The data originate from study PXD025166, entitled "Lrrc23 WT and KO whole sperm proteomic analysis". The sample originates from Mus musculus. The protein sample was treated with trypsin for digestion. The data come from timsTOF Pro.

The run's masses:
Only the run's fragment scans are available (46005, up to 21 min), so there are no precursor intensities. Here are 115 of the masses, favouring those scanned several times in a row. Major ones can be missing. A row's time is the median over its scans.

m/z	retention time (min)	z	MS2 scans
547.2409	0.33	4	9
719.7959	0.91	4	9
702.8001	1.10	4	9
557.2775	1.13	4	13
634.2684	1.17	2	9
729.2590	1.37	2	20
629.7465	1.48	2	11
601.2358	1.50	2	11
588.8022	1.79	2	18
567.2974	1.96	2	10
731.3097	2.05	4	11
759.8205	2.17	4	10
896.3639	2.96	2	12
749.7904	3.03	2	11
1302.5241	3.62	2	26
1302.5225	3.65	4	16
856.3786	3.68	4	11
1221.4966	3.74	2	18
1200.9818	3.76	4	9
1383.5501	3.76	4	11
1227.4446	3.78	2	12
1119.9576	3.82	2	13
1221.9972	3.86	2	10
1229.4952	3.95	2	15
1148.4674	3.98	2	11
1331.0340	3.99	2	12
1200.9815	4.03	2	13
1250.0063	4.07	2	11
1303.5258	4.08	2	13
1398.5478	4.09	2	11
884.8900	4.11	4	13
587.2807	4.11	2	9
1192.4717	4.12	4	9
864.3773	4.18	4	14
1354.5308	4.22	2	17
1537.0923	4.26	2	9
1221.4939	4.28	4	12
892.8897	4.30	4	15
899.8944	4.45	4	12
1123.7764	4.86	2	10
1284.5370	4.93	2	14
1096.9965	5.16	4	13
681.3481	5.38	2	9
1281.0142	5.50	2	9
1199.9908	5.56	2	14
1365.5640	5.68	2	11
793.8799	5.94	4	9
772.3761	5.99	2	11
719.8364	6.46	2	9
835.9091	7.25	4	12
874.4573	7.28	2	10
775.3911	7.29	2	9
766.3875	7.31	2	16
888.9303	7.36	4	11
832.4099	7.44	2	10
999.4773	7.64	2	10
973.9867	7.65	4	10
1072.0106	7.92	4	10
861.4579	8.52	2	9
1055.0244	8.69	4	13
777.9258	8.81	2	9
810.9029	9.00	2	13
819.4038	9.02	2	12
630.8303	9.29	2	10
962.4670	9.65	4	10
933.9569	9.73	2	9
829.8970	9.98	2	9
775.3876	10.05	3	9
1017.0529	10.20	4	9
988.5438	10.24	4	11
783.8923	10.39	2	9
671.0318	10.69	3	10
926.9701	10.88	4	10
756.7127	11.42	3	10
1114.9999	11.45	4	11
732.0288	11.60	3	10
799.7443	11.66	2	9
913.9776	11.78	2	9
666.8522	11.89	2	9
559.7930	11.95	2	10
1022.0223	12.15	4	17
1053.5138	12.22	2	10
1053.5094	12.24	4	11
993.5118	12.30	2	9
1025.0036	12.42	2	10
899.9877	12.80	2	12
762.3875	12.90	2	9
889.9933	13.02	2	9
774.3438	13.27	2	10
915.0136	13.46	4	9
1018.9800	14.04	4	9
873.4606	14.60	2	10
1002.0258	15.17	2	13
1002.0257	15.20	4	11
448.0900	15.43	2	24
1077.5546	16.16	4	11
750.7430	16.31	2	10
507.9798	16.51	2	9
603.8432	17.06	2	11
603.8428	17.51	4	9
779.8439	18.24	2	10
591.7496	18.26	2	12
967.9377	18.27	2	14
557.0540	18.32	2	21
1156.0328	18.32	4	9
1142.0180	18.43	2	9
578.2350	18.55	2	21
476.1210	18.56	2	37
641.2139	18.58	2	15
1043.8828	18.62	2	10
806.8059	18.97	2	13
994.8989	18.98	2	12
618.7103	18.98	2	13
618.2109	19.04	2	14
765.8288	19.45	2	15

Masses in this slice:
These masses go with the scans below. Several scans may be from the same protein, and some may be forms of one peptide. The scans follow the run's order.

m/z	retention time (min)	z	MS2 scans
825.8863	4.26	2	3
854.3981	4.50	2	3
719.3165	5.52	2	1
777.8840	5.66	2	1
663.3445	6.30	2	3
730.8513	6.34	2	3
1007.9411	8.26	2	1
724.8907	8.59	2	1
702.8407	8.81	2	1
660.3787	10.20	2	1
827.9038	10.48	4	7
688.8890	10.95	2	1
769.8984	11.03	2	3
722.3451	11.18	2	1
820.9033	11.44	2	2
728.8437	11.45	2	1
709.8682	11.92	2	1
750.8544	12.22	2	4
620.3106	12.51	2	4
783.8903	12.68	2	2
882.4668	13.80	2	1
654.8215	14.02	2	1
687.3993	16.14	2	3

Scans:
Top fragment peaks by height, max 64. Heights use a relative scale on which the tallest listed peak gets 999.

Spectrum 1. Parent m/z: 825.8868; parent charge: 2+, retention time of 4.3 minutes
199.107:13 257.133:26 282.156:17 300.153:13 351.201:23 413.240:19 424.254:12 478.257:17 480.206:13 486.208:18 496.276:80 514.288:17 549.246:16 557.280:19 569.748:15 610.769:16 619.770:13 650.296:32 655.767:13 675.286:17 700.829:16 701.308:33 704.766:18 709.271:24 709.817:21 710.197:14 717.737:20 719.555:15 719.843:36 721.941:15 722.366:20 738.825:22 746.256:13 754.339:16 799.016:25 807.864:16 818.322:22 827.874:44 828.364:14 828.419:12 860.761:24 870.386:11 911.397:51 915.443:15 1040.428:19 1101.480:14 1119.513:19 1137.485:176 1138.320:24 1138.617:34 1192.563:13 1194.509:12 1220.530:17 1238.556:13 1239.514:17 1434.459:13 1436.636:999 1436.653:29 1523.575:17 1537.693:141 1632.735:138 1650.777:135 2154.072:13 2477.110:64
ID: LTPTTPESSSTGTEDK - 0.99
Protein: Sequestosome-1 (Sqstm1, Q64337)
Identified fragments: 199.107 TP internal, 300.153 TPT internal, 413.240 b4, 496.276 b5-H2O, 514.288 b5, 549.246 y5, 610.769 y12-H2O++, 619.770 y12++, 650.296 y6, 709.817 y14-H2O++, 722.366 b7-H2O, 911.397 y9, 1040.428 y10, 1137.485 y11, 1220.530 y12-H2O, 1238.556 y12, 1436.636 y14, 1537.693 y15, 1650.777 parent

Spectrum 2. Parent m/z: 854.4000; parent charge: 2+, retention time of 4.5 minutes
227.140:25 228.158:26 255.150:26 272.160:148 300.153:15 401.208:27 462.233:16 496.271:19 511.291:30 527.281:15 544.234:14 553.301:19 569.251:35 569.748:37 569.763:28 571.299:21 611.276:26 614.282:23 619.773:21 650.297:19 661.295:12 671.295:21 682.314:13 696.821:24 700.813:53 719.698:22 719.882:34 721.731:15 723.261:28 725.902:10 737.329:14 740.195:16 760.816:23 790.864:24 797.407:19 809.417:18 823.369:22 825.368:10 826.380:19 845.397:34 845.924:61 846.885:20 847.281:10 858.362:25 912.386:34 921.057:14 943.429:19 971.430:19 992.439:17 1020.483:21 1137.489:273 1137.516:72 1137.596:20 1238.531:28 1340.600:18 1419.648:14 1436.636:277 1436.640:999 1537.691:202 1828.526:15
ID: [Carbamidomethyl]-LTPTTPESSSTGTEDK - 0.40
Protein: Sequestosome-1 (Sqstm1, Q64337), if the peptide is right
Identified fragments: 272.160 b2, 300.153 TPT internal, 553.301 b5-H2O, 569.251 y11++, 569.748 y11++ iso1, 571.299 b5, 619.773 y12++, 650.297 y6, 661.295 y13-H2O++, 737.329 y7, 797.407 b7, 845.397 parent-H2O++, 1137.489 y11, 1238.531 y12, 1436.640 y14, 1537.691 y15

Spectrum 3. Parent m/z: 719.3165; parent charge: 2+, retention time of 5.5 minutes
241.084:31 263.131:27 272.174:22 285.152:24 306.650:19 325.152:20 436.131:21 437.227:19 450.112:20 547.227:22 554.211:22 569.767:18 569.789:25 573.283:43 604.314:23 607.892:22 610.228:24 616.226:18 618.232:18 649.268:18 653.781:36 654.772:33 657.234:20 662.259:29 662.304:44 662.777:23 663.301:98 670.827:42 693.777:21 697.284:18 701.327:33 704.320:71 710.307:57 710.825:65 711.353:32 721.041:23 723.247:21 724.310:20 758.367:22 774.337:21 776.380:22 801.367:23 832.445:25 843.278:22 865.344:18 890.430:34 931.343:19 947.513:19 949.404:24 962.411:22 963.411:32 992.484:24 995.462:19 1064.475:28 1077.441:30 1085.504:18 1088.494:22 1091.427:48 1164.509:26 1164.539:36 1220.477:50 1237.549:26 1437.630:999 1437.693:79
ID: [Carbamidomethyl]-FRPDMEEEEAK - 0.30
Protein: Proteasome subunit beta type-7 (Psmb7, P70195), if the peptide is right
Identified fragments: 573.283 b4, 704.320 b5, 710.307 parent-H2O++, 865.344 y7, 962.411 b7, 1077.441 y9, 1091.427 b8, 1220.477 b9, 1437.630 parent

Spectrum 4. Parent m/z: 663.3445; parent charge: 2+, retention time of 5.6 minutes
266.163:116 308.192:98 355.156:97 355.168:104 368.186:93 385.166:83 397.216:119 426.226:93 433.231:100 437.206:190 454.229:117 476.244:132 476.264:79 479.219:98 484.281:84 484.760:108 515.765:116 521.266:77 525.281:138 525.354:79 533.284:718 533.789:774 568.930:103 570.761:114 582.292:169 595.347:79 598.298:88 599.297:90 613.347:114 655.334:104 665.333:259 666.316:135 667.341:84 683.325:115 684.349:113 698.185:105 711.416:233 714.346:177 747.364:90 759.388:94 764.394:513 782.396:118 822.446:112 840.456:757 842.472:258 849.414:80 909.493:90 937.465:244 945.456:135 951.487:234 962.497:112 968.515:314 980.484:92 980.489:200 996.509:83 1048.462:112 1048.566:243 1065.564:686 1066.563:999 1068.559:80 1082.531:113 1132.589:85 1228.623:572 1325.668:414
ID: PYPQEVGATVHK - 0.99
Protein: Ferrochelatase, mitochondrial (Fech, P22315)
Identified fragments: 454.229 PQEV internal, 476.244 y9-NH3++, 484.281 y4, 484.760 y9++, 533.284 y10++, 533.789 y10++ iso1, 711.416 y7, 714.346 b6, 822.446 y8-H2O, 840.456 y8, 951.487 y9-NH3, 968.515 y9, 1065.564 y10, 1228.623 y11

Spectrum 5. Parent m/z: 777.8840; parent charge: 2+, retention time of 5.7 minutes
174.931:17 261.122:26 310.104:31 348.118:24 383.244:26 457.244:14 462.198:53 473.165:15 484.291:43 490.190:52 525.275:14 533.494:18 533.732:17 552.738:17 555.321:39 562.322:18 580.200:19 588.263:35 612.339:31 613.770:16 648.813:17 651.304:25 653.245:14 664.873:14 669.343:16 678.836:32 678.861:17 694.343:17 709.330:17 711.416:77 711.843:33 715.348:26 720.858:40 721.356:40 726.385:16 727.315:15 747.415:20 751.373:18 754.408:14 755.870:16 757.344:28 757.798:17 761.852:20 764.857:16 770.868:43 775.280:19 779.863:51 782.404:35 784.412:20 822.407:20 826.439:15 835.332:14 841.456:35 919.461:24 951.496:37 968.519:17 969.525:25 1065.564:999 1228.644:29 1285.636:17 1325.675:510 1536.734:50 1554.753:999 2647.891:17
Relative to scan 4, this peptide measures about 229.08 Da heavier. The peaks in common include scan 4's y4, y7, y9, y10 and y11.
ID: [Carbamidomethyl]-GDPYPQEVGATVHK - 0.85
Protein: Ferrochelatase, mitochondrial (Fech, P22315)
Identified fragments: 261.122 PY internal, 383.244 y3, 462.198 a4, 484.291 y4, 490.190 b4, 555.321 y5, 612.339 y6, 711.416 y7, 711.843 y13-H2O++, 720.858 y13++, 721.356 y13++ iso1, 951.496 y9-NH3, 968.519 y9, 1065.564 y10, 1228.644 y11, 1325.675 y12, 1554.753 parent

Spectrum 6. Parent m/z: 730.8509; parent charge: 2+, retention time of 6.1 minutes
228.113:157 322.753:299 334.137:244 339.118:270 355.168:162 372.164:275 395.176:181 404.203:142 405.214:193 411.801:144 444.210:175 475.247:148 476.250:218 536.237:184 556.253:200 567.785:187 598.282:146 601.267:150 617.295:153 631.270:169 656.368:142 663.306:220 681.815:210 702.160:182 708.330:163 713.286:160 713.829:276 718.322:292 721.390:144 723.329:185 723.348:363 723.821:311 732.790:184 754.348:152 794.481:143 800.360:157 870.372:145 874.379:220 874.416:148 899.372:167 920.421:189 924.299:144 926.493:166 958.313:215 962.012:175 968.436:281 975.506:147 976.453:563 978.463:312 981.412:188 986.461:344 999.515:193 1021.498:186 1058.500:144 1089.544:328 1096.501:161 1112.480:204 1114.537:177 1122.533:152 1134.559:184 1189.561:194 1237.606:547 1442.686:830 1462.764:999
ID: HSFIGEESVAAGEK - 0.55
Protein: Inositol monophosphatase 1 (Impa1, O55023), if the peptide is right
Identified fragments: 372.164 b3, 475.247 y5, 800.360 b7, 968.436 b9-H2O, 976.453 y10, 986.461 b9, 1089.544 y11

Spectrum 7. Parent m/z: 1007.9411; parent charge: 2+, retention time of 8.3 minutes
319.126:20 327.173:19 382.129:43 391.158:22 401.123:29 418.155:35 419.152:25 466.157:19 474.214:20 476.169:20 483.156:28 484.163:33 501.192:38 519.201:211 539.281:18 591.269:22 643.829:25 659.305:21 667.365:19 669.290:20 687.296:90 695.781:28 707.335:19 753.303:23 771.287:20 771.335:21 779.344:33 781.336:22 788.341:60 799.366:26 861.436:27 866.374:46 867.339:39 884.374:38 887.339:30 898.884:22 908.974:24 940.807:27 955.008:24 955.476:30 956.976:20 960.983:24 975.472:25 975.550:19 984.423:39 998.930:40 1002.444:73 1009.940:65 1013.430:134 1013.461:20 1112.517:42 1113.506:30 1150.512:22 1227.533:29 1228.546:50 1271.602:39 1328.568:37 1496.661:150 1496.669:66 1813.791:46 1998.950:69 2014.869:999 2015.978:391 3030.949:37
ID: [Carbamidomethyl]-GSSETPATDVFSSTEEGEK - 0.75
Protein: 26S proteasome non-ATPase regulatory subunit 12 (Psmd12, Q9D8W5), if the peptide is right
Identified fragments: 418.155 b4, 501.192 b5-H2O, 519.201 b5, 591.269 y5, 669.290 b7-H2O, 687.296 b7, 779.344 y7, 788.341 b8, 799.366 y15++, 866.374 y8, 898.884 y17-NH3++, 984.423 b10-H2O, 998.930 parent-H2O++, 1002.444 b10, 1013.430 y9, 1112.517 y10, 1227.533 y11, 1328.568 y12, 1496.669 y14, 1813.791 y17, 2014.869 parent

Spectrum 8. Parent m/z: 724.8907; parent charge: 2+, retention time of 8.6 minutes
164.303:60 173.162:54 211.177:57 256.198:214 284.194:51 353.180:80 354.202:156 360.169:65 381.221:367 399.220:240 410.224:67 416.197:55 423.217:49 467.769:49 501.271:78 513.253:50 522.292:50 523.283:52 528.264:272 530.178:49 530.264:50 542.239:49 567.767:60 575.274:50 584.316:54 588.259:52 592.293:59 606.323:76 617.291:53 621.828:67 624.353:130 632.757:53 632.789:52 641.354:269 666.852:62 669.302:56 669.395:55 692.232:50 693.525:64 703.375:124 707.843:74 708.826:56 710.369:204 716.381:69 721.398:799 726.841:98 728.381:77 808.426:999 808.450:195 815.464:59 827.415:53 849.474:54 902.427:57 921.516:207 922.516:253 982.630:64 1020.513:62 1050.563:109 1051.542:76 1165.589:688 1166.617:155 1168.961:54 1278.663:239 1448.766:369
ID: [Carbamidomethyl]-LLDELSPATAPHK - 0.85
Protein: Ferrochelatase, mitochondrial (Fech, P22315)
Identified fragments: 256.198 a2, 284.194 b2, 381.221 y3, 399.220 b3, 528.264 b4, 624.353 y6, 641.354 b5, 703.375 y7-H2O, 710.369 b6-H2O, 716.381 parent-NH3++, 721.398 y7, 728.381 b6, 808.426 y8, 921.516 y9, 1050.563 y10, 1165.589 b11, 1278.663 y12, 1448.766 parent

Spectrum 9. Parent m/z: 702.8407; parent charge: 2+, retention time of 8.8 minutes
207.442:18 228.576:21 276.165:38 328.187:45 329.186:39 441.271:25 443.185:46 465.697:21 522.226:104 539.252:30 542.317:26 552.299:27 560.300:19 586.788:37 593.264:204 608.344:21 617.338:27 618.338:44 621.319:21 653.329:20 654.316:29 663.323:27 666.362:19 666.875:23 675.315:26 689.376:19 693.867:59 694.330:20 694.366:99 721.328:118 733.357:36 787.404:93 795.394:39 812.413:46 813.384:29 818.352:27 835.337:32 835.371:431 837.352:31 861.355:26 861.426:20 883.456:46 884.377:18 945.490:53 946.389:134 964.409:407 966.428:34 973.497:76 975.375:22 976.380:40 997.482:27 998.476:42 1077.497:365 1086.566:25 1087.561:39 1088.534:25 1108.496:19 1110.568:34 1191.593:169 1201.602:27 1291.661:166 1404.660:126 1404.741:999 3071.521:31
ID: VDILENQAMDTR - 0.99
Protein: Glutathione S-transferase Mu 2 (Gstm2, P15626)
Identified fragments: 276.165 y2, 328.187 b3, 441.271 b4, 443.185 ENQA internal, 522.226 y4, 539.252 y9++, 552.299 b5-H2O, 586.788 y10-H2O++, 593.264 y5, 694.330 parent-NH3++, 721.328 y6, 795.394 b7-NH3, 812.413 b7, 818.352 y7-NH3, 835.371 y7, 883.456 b8, 946.389 y8-H2O, 964.409 y8, 1077.497 y9

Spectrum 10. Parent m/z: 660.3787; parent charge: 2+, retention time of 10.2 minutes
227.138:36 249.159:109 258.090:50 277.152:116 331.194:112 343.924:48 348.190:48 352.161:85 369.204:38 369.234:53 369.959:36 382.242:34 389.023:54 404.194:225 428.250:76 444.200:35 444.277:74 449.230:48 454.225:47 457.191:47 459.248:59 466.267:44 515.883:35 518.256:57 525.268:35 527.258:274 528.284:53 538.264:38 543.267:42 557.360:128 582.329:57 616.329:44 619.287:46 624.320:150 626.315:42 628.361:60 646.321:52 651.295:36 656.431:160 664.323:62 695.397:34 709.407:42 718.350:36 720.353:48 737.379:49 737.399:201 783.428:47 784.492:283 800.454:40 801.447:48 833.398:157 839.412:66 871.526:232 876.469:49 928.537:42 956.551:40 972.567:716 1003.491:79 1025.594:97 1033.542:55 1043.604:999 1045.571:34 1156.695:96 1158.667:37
ID: YLATSQVLLSPK - 0.99
Protein: Immunoglobulin heavy constant mu (Ighm, P01872)
Identified fragments: 227.138 y2-NH3, 249.159 a2, 277.152 b2, 331.194 y3, 348.190 b3, 428.250 SQVL internal, 444.277 y4, 449.230 b4, 518.256 b5-H2O, 557.360 y5, 646.321 b6-H2O, 656.431 y6, 664.323 b6, 784.492 y7, 871.526 y8, 876.469 b8, 972.567 y9, 1025.594 y10-H2O, 1043.604 y10, 1156.695 y11

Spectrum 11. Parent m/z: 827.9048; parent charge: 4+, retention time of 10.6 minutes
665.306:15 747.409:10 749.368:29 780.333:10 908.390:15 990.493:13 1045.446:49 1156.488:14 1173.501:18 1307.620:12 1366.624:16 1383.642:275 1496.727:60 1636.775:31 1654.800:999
ID: no reliable match

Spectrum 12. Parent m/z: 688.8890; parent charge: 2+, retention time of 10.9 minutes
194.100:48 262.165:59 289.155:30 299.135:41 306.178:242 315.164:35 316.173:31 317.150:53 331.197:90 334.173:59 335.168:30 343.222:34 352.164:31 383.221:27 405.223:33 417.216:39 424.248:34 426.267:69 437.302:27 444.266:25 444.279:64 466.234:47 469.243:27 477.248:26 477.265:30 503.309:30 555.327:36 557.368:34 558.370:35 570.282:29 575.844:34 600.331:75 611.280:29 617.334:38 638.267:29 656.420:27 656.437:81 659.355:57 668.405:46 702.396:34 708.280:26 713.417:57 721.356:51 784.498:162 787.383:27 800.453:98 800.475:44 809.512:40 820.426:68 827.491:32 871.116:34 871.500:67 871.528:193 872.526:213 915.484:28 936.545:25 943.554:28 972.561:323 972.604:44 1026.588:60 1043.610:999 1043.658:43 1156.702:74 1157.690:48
Against scan 10, this peptide measures about 57.02 Da heavier. Recurring here: scan 10's y4, y5, y6, y7, y8, y9, y10 and y11. Moved by the same mass: scan 10's b2 to 334.173, b6 to 721.356.
ID: [Carbamidomethyl]-YLATSQVLLSPK - 0.80
Protein: Immunoglobulin heavy constant mu (Ighm, P01872), if the peptide is right
Identified fragments: 306.178 a2, 331.197 y3, 334.173 b2, 426.267 y4-H2O, 444.279 y4, 557.368 y5, 656.437 y6, 721.356 b6, 784.498 y7, 820.426 b7, 871.528 y8, 872.526 y8 iso1, 915.484 b8-H2O, 972.561 y9, 1026.588 y10-NH3, 1043.610 y10, 1156.702 y11

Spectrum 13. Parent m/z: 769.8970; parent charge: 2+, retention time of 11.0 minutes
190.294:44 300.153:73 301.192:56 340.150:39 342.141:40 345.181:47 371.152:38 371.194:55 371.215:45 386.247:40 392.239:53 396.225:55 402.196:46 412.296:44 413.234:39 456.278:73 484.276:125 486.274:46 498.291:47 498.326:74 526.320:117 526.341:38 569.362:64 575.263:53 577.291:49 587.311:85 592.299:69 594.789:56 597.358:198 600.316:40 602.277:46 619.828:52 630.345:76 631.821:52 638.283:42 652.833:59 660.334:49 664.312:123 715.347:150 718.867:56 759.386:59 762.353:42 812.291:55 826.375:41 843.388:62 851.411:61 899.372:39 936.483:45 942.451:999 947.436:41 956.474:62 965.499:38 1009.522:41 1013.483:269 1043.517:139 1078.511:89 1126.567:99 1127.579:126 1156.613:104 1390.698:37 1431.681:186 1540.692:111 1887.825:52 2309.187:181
ID: LIGELAPEEPSLDR - 0.50
Protein: Acyl-CoA 6-desaturase (Fads2, Q9Z0R9), if the peptide is right
Identified fragments: 300.153 IGE internal, 413.234 b4, 498.326 a5, 526.320 b5, 569.362 a6, 587.311 y5, 597.358 b6, 942.451 y8, 1013.483 y9, 1126.567 y10, 1127.579 y10 iso1

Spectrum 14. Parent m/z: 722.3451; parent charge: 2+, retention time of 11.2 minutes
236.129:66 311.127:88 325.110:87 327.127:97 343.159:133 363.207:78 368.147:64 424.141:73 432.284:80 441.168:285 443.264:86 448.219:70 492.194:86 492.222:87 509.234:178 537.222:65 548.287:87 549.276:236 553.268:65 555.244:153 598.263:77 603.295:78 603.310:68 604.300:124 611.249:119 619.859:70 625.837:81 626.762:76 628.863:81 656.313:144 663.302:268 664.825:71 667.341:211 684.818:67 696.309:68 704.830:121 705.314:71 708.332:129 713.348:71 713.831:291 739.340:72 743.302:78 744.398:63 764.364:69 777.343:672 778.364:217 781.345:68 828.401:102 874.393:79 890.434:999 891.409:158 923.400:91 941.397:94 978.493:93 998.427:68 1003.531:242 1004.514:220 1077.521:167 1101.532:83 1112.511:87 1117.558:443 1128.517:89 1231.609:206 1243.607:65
ID: DPNNLLNDWSQK - 0.99
Protein: 26S proteasome non-ATPase regulatory subunit 12 (Psmd12, Q9D8W5)
Identified fragments: 327.127 b3, 343.159 LND internal, 424.141 b4-NH3, 441.168 b4, 537.222 b5-NH3, 548.287 y4, 656.313 y11-NH3++, 663.302 y5, 664.825 y11++, 667.341 b6, 713.348 parent-H2O++, 713.831 parent-NH3++, 764.364 b7-NH3, 777.343 y6, 890.434 y7, 1003.531 y8, 1117.558 y9, 1231.609 y10

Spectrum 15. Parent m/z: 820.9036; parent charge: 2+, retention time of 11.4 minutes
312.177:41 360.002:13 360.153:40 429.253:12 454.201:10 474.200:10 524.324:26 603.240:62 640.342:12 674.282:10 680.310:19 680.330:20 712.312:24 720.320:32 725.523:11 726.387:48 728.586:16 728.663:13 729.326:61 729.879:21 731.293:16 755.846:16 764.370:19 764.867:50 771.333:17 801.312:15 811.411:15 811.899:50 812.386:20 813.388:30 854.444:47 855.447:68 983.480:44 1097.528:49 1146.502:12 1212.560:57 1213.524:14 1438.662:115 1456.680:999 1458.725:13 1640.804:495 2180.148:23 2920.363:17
ID: LAPFDNEQSDLVHR - 0.99
Protein: 26S proteasome non-ATPase regulatory subunit 12 (Psmd12, Q9D8W5)
Identified fragments: 312.177 y2, 360.153 PFD internal, 429.253 b4, 474.200 PFDN internal, 524.324 y4, 603.240 PFDNE internal, 680.310 y11++, 720.320 y12-NH3++, 726.387 y6, 731.293 PFDNEQ internal, 755.846 y13-NH3++, 764.370 y13++, 811.899 parent-H2O++, 812.386 parent-NH3++, 854.444 y7, 983.480 y8, 1097.528 y9, 1212.560 y10, 1213.524 b11-NH3, 1438.662 y12-H2O, 1456.680 y12, 1640.804 parent

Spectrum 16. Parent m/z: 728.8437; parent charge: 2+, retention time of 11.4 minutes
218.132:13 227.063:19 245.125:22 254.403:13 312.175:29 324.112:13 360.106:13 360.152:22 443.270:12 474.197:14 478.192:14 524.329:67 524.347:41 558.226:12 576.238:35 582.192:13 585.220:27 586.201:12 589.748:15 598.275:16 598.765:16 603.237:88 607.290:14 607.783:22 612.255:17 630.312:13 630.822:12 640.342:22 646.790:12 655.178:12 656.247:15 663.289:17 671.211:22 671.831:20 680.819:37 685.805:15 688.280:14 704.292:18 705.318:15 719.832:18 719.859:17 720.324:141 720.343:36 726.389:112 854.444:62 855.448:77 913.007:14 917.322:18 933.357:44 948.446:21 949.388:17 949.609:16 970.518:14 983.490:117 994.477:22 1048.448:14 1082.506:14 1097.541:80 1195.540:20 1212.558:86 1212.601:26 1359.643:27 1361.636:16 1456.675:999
Against scan 15, this peptide measures about 184.12 Da lighter. Shared peaks include scan 15's y2, y4, y6, y7, y8, y9 and y10.
ID: PFDNEQSDLVHR - 0.99
Protein: 26S proteasome non-ATPase regulatory subunit 12 (Psmd12, Q9D8W5)
Identified fragments: 245.125 b2, 312.175 y2, 360.152 b3, 474.197 b4, 524.329 y4, 585.220 b5-H2O, 598.275 y10-NH3++, 603.237 b5, 719.832 parent-H2O++, 720.324 parent-NH3++, 726.389 y6, 854.444 y7, 933.357 b8, 983.490 y8, 1097.541 y9, 1195.540 y10-NH3, 1212.558 y10, 1359.643 y11, 1456.675 parent

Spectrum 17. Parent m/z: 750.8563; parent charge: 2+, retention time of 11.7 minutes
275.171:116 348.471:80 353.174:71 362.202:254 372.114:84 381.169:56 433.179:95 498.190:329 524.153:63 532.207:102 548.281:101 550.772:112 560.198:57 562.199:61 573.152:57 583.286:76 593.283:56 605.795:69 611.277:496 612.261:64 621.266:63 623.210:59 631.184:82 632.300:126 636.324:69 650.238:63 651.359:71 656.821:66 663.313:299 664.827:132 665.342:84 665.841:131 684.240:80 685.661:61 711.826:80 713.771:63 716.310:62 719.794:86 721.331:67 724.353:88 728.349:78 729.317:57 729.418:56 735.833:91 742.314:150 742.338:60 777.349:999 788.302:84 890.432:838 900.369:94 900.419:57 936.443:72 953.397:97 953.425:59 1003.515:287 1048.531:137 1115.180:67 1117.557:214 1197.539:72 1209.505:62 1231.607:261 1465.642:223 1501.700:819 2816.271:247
Compared with scan 14, the neutral mass is about 57.02 Da heavier. The peaks in common include scan 14's y4, y5, y6, y7, y8, y9, y10 and y11++. Moved by the same mass: that scan's b4 to 498.190, b6 to 724.353.
ID: [Carbamidomethyl]-DPNNLLNDWSQK - 0.85
Protein: 26S proteasome non-ATPase regulatory subunit 12 (Psmd12, Q9D8W5)
Identified fragments: 275.171 y2, 362.202 y3, 498.190 b4, 548.281 y4, 550.772 y9-NH3++, 611.277 b5, 663.313 y5, 664.827 y11++, 724.353 b6, 742.338 parent-NH3++, 777.349 y6, 890.432 y7, 953.425 b8, 1003.515 y8, 1117.557 y9, 1209.505 b10-NH3, 1231.607 y10

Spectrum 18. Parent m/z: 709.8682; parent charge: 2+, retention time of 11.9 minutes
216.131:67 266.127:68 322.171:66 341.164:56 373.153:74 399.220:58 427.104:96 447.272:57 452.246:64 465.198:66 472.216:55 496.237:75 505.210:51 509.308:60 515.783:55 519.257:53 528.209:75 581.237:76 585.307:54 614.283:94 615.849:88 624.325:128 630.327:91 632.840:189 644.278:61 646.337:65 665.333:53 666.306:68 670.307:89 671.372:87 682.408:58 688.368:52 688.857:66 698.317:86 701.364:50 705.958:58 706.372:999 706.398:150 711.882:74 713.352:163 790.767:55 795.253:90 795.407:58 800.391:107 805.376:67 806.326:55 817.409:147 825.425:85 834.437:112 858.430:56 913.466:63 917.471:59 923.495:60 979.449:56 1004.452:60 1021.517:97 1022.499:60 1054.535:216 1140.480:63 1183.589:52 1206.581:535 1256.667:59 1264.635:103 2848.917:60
ID: VLGEWQPLEYGK - 0.85
Protein: Acyl-CoA 6-desaturase (Fads2, Q9Z0R9)
Identified fragments: 399.220 b4, 496.237 y4, 585.307 b5, 688.368 y6-H2O, 701.364 parent-NH3++, 706.372 y6, 713.352 b6, 817.409 y7-NH3, 834.437 y7, 923.495 b8, 1206.581 y10

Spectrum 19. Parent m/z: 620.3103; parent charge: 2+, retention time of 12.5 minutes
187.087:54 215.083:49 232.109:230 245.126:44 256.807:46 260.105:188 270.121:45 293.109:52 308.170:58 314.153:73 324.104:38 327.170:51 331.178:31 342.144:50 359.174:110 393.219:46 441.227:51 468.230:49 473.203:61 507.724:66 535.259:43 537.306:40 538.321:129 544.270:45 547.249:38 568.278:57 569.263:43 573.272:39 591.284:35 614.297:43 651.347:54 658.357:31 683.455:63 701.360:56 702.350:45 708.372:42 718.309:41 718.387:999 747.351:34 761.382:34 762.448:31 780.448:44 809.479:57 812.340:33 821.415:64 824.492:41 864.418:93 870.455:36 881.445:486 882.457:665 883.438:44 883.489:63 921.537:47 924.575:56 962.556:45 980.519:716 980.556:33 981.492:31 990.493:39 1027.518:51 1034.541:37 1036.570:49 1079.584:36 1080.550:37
ID: C[Carbamidomethyl]VVYPLDFAR - 0.99
Protein: ADP/ATP translocase 4 (Slc25a31, Q3V132)
Identified fragments: 232.109 a2, 260.105 b2, 331.178 a3, 359.174 b3, 393.219 y3, 441.227 y7++, 544.270 PLDFA internal, 701.360 y6-NH3, 718.387 y6, 864.418 y7-NH3, 881.445 y7, 980.519 y8, 1079.584 y9

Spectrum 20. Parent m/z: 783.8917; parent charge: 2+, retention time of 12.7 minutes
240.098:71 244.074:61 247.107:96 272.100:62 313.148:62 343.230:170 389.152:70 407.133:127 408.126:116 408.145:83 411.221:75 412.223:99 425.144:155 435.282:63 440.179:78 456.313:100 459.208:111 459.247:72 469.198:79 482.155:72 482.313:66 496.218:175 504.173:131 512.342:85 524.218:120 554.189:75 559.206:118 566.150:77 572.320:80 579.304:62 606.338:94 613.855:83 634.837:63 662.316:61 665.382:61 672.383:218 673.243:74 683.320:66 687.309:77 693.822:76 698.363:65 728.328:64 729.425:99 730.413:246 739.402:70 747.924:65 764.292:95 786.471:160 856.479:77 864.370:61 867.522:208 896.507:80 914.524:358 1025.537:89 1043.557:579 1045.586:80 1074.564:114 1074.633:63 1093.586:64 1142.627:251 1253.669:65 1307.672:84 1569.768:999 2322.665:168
ID: C[Carbamidomethyl]TYVEEITDLPVK - 0.99
Protein: 26S proteasome non-ATPase regulatory subunit 12 (Psmd12, Q9D8W5)
Identified fragments: 244.074 b2-H2O, 343.230 y3, 407.133 b3-H2O, 425.144 b3, 456.313 y4, 459.208 EITD internal, 496.218 a4, 524.218 b4, 672.383 y6, 764.292 b6-H2O, 896.507 y8-H2O, 914.524 y8, 1025.537 y9-H2O, 1043.557 y9, 1142.627 y10

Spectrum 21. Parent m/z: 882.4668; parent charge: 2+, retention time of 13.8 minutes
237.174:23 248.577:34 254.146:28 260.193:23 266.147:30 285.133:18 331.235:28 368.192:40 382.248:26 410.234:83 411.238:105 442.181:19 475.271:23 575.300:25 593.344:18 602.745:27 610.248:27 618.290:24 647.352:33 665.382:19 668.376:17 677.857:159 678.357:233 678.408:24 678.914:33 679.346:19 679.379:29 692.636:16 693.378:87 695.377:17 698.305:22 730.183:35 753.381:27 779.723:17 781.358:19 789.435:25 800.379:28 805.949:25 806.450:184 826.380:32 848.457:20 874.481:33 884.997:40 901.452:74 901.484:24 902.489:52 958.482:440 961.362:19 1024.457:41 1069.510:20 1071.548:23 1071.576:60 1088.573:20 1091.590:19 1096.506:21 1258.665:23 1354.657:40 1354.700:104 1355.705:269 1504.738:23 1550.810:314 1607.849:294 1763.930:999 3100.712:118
ID: [Carbamidomethyl]-VGPVPWLGPQTDEAIK - 0.70
Protein: Ferrochelatase, mitochondrial (Fech, P22315), if the peptide is right
Identified fragments: 260.193 y2, 331.235 y3, 410.234 b4, 575.300 y5, 593.344 PVPWL internal, 677.857 y12++, 678.357 y12++ iso1, 693.378 b6, 806.450 b7, 901.452 y8, 958.482 y9, 1071.576 y10, 1088.573 b10, 1354.700 y12, 1504.738 b14, 1550.810 y14, 1607.849 y15, 1763.930 parent

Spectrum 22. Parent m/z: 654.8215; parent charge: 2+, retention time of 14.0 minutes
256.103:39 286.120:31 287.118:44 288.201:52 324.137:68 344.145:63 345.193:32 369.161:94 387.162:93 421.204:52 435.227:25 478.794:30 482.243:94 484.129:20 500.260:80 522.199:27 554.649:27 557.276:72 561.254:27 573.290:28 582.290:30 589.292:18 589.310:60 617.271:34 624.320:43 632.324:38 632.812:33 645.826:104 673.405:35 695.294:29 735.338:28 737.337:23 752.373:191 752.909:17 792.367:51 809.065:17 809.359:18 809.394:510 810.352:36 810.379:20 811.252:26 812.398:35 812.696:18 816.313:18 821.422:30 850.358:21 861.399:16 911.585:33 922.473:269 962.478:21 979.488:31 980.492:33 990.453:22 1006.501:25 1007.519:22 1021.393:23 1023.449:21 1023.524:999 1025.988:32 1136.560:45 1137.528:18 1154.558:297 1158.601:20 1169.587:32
ID: [Carbamidomethyl]-PMTLGYWDIR - 0.80
Protein: Glutathione S-transferase Mu 2 (Gstm2, P15626) (or a close relative), if the peptide is right
Identified fragments: 286.120 b2, 288.201 y2, 369.161 b3-H2O, 435.227 TLGY internal, 482.243 b4-H2O, 500.260 b4, 522.199 GYWD internal, 557.276 b5, 589.310 y4, 645.826 parent-H2O++, 735.338 y5-NH3, 752.373 y5, 792.367 y6-NH3, 809.394 y6, 922.473 y7, 1006.501 y8-NH3, 1023.524 y8, 1136.560 y9-H2O, 1137.528 y9-NH3, 1154.558 y9

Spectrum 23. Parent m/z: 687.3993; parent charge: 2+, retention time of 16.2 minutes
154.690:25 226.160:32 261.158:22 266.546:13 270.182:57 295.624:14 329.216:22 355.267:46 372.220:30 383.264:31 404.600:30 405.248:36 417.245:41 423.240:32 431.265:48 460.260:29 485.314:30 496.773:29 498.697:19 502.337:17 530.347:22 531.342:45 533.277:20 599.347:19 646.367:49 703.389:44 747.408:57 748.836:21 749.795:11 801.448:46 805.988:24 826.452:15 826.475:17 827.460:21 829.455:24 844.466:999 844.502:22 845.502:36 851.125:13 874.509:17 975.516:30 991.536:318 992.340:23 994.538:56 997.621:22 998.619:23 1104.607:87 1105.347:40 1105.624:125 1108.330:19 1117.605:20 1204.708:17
ID: VAVLFPTLRPGGF - 0.99
Protein: Sequestosome-1 (Sqstm1, Q64337)
Identified fragments: 261.158 LF internal, 270.182 b3, 355.267 a4, 383.264 b4, 431.265 AVLF internal, 533.277 y5, 646.367 y6, 747.408 y7, 826.452 y8-H2O, 844.466 y8, 991.536 y9, 997.621 b9, 998.619 b9 iso1, 1104.607 y10

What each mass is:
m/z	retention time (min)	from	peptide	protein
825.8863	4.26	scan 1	LTPTTPESSSTGTEDK	Sqstm1
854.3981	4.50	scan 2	[Carbamidomethyl]-LTPTTPESSSTGTEDK (only a guess)	Sqstm1, if the peptide is right
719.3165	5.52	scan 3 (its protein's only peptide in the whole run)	[Carbamidomethyl]-FRPDMEEEEAK (only a guess)	Psmb7, if the peptide is right (rests on one peptide)
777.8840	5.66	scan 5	[Carbamidomethyl]-GDPYPQEVGATVHK	Fech
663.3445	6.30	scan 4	PYPQEVGATVHK	Fech
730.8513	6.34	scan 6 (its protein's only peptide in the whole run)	HSFIGEESVAAGEK (uncertain)	Impa1, if the peptide is right (rests on one peptide)
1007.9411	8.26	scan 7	[Carbamidomethyl]-GSSETPATDVFSSTEEGEK (uncertain)	Psmd12, if the peptide is right
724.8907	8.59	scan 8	[Carbamidomethyl]-LLDELSPATAPHK	Fech
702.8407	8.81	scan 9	VDILENQAMDTR	Gstm2
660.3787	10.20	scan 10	YLATSQVLLSPK	Ighm
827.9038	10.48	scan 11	unknown	-
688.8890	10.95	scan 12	[Carbamidomethyl]-YLATSQVLLSPK (uncertain)	Ighm, if the peptide is right
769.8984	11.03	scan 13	LIGELAPEEPSLDR (uncertain)	Fads2, if the peptide is right
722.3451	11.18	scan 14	DPNNLLNDWSQK	Psmd12
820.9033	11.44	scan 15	LAPFDNEQSDLVHR	Psmd12
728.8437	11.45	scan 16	PFDNEQSDLVHR	Psmd12
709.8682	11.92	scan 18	VLGEWQPLEYGK	Fads2
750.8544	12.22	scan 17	[Carbamidomethyl]-DPNNLLNDWSQK	Psmd12
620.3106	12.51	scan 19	C[Carbamidomethyl]VVYPLDFAR	Slc25a31
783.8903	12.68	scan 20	C[Carbamidomethyl]TYVEEITDLPVK	Psmd12
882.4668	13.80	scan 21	[Carbamidomethyl]-VGPVPWLGPQTDEAIK (uncertain)	Fech, if the peptide is right
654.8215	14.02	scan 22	[Carbamidomethyl]-PMTLGYWDIR (uncertain)	Gstm2 (or a close relative), if the peptide is right
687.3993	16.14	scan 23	VAVLFPTLRPGGF	Sqstm1

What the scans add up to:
- Scans 1 and 23: 2 peptides of Sequestosome-1 (Sqstm1, Q64337). These scans cover residues 51-63 and 268-283 of its 442 residues. Scan 2 may belong here too.
- Scans 4, 5 and 8: 3 peptides of Ferrochelatase, mitochondrial (Fech, P22315). These scans cover residues 145-157 and 272-285 of its 422 residues. Scan 21 may belong here too.
- Scans 14, 15, 16, 17 and 20: 4 peptides of 26S proteasome non-ATPase regulatory subunit 12 (Psmd12, Q9D8W5). These scans cover residues 109-121, 276-289 and 420-431 of its 456 residues. Scan 7 may belong here too.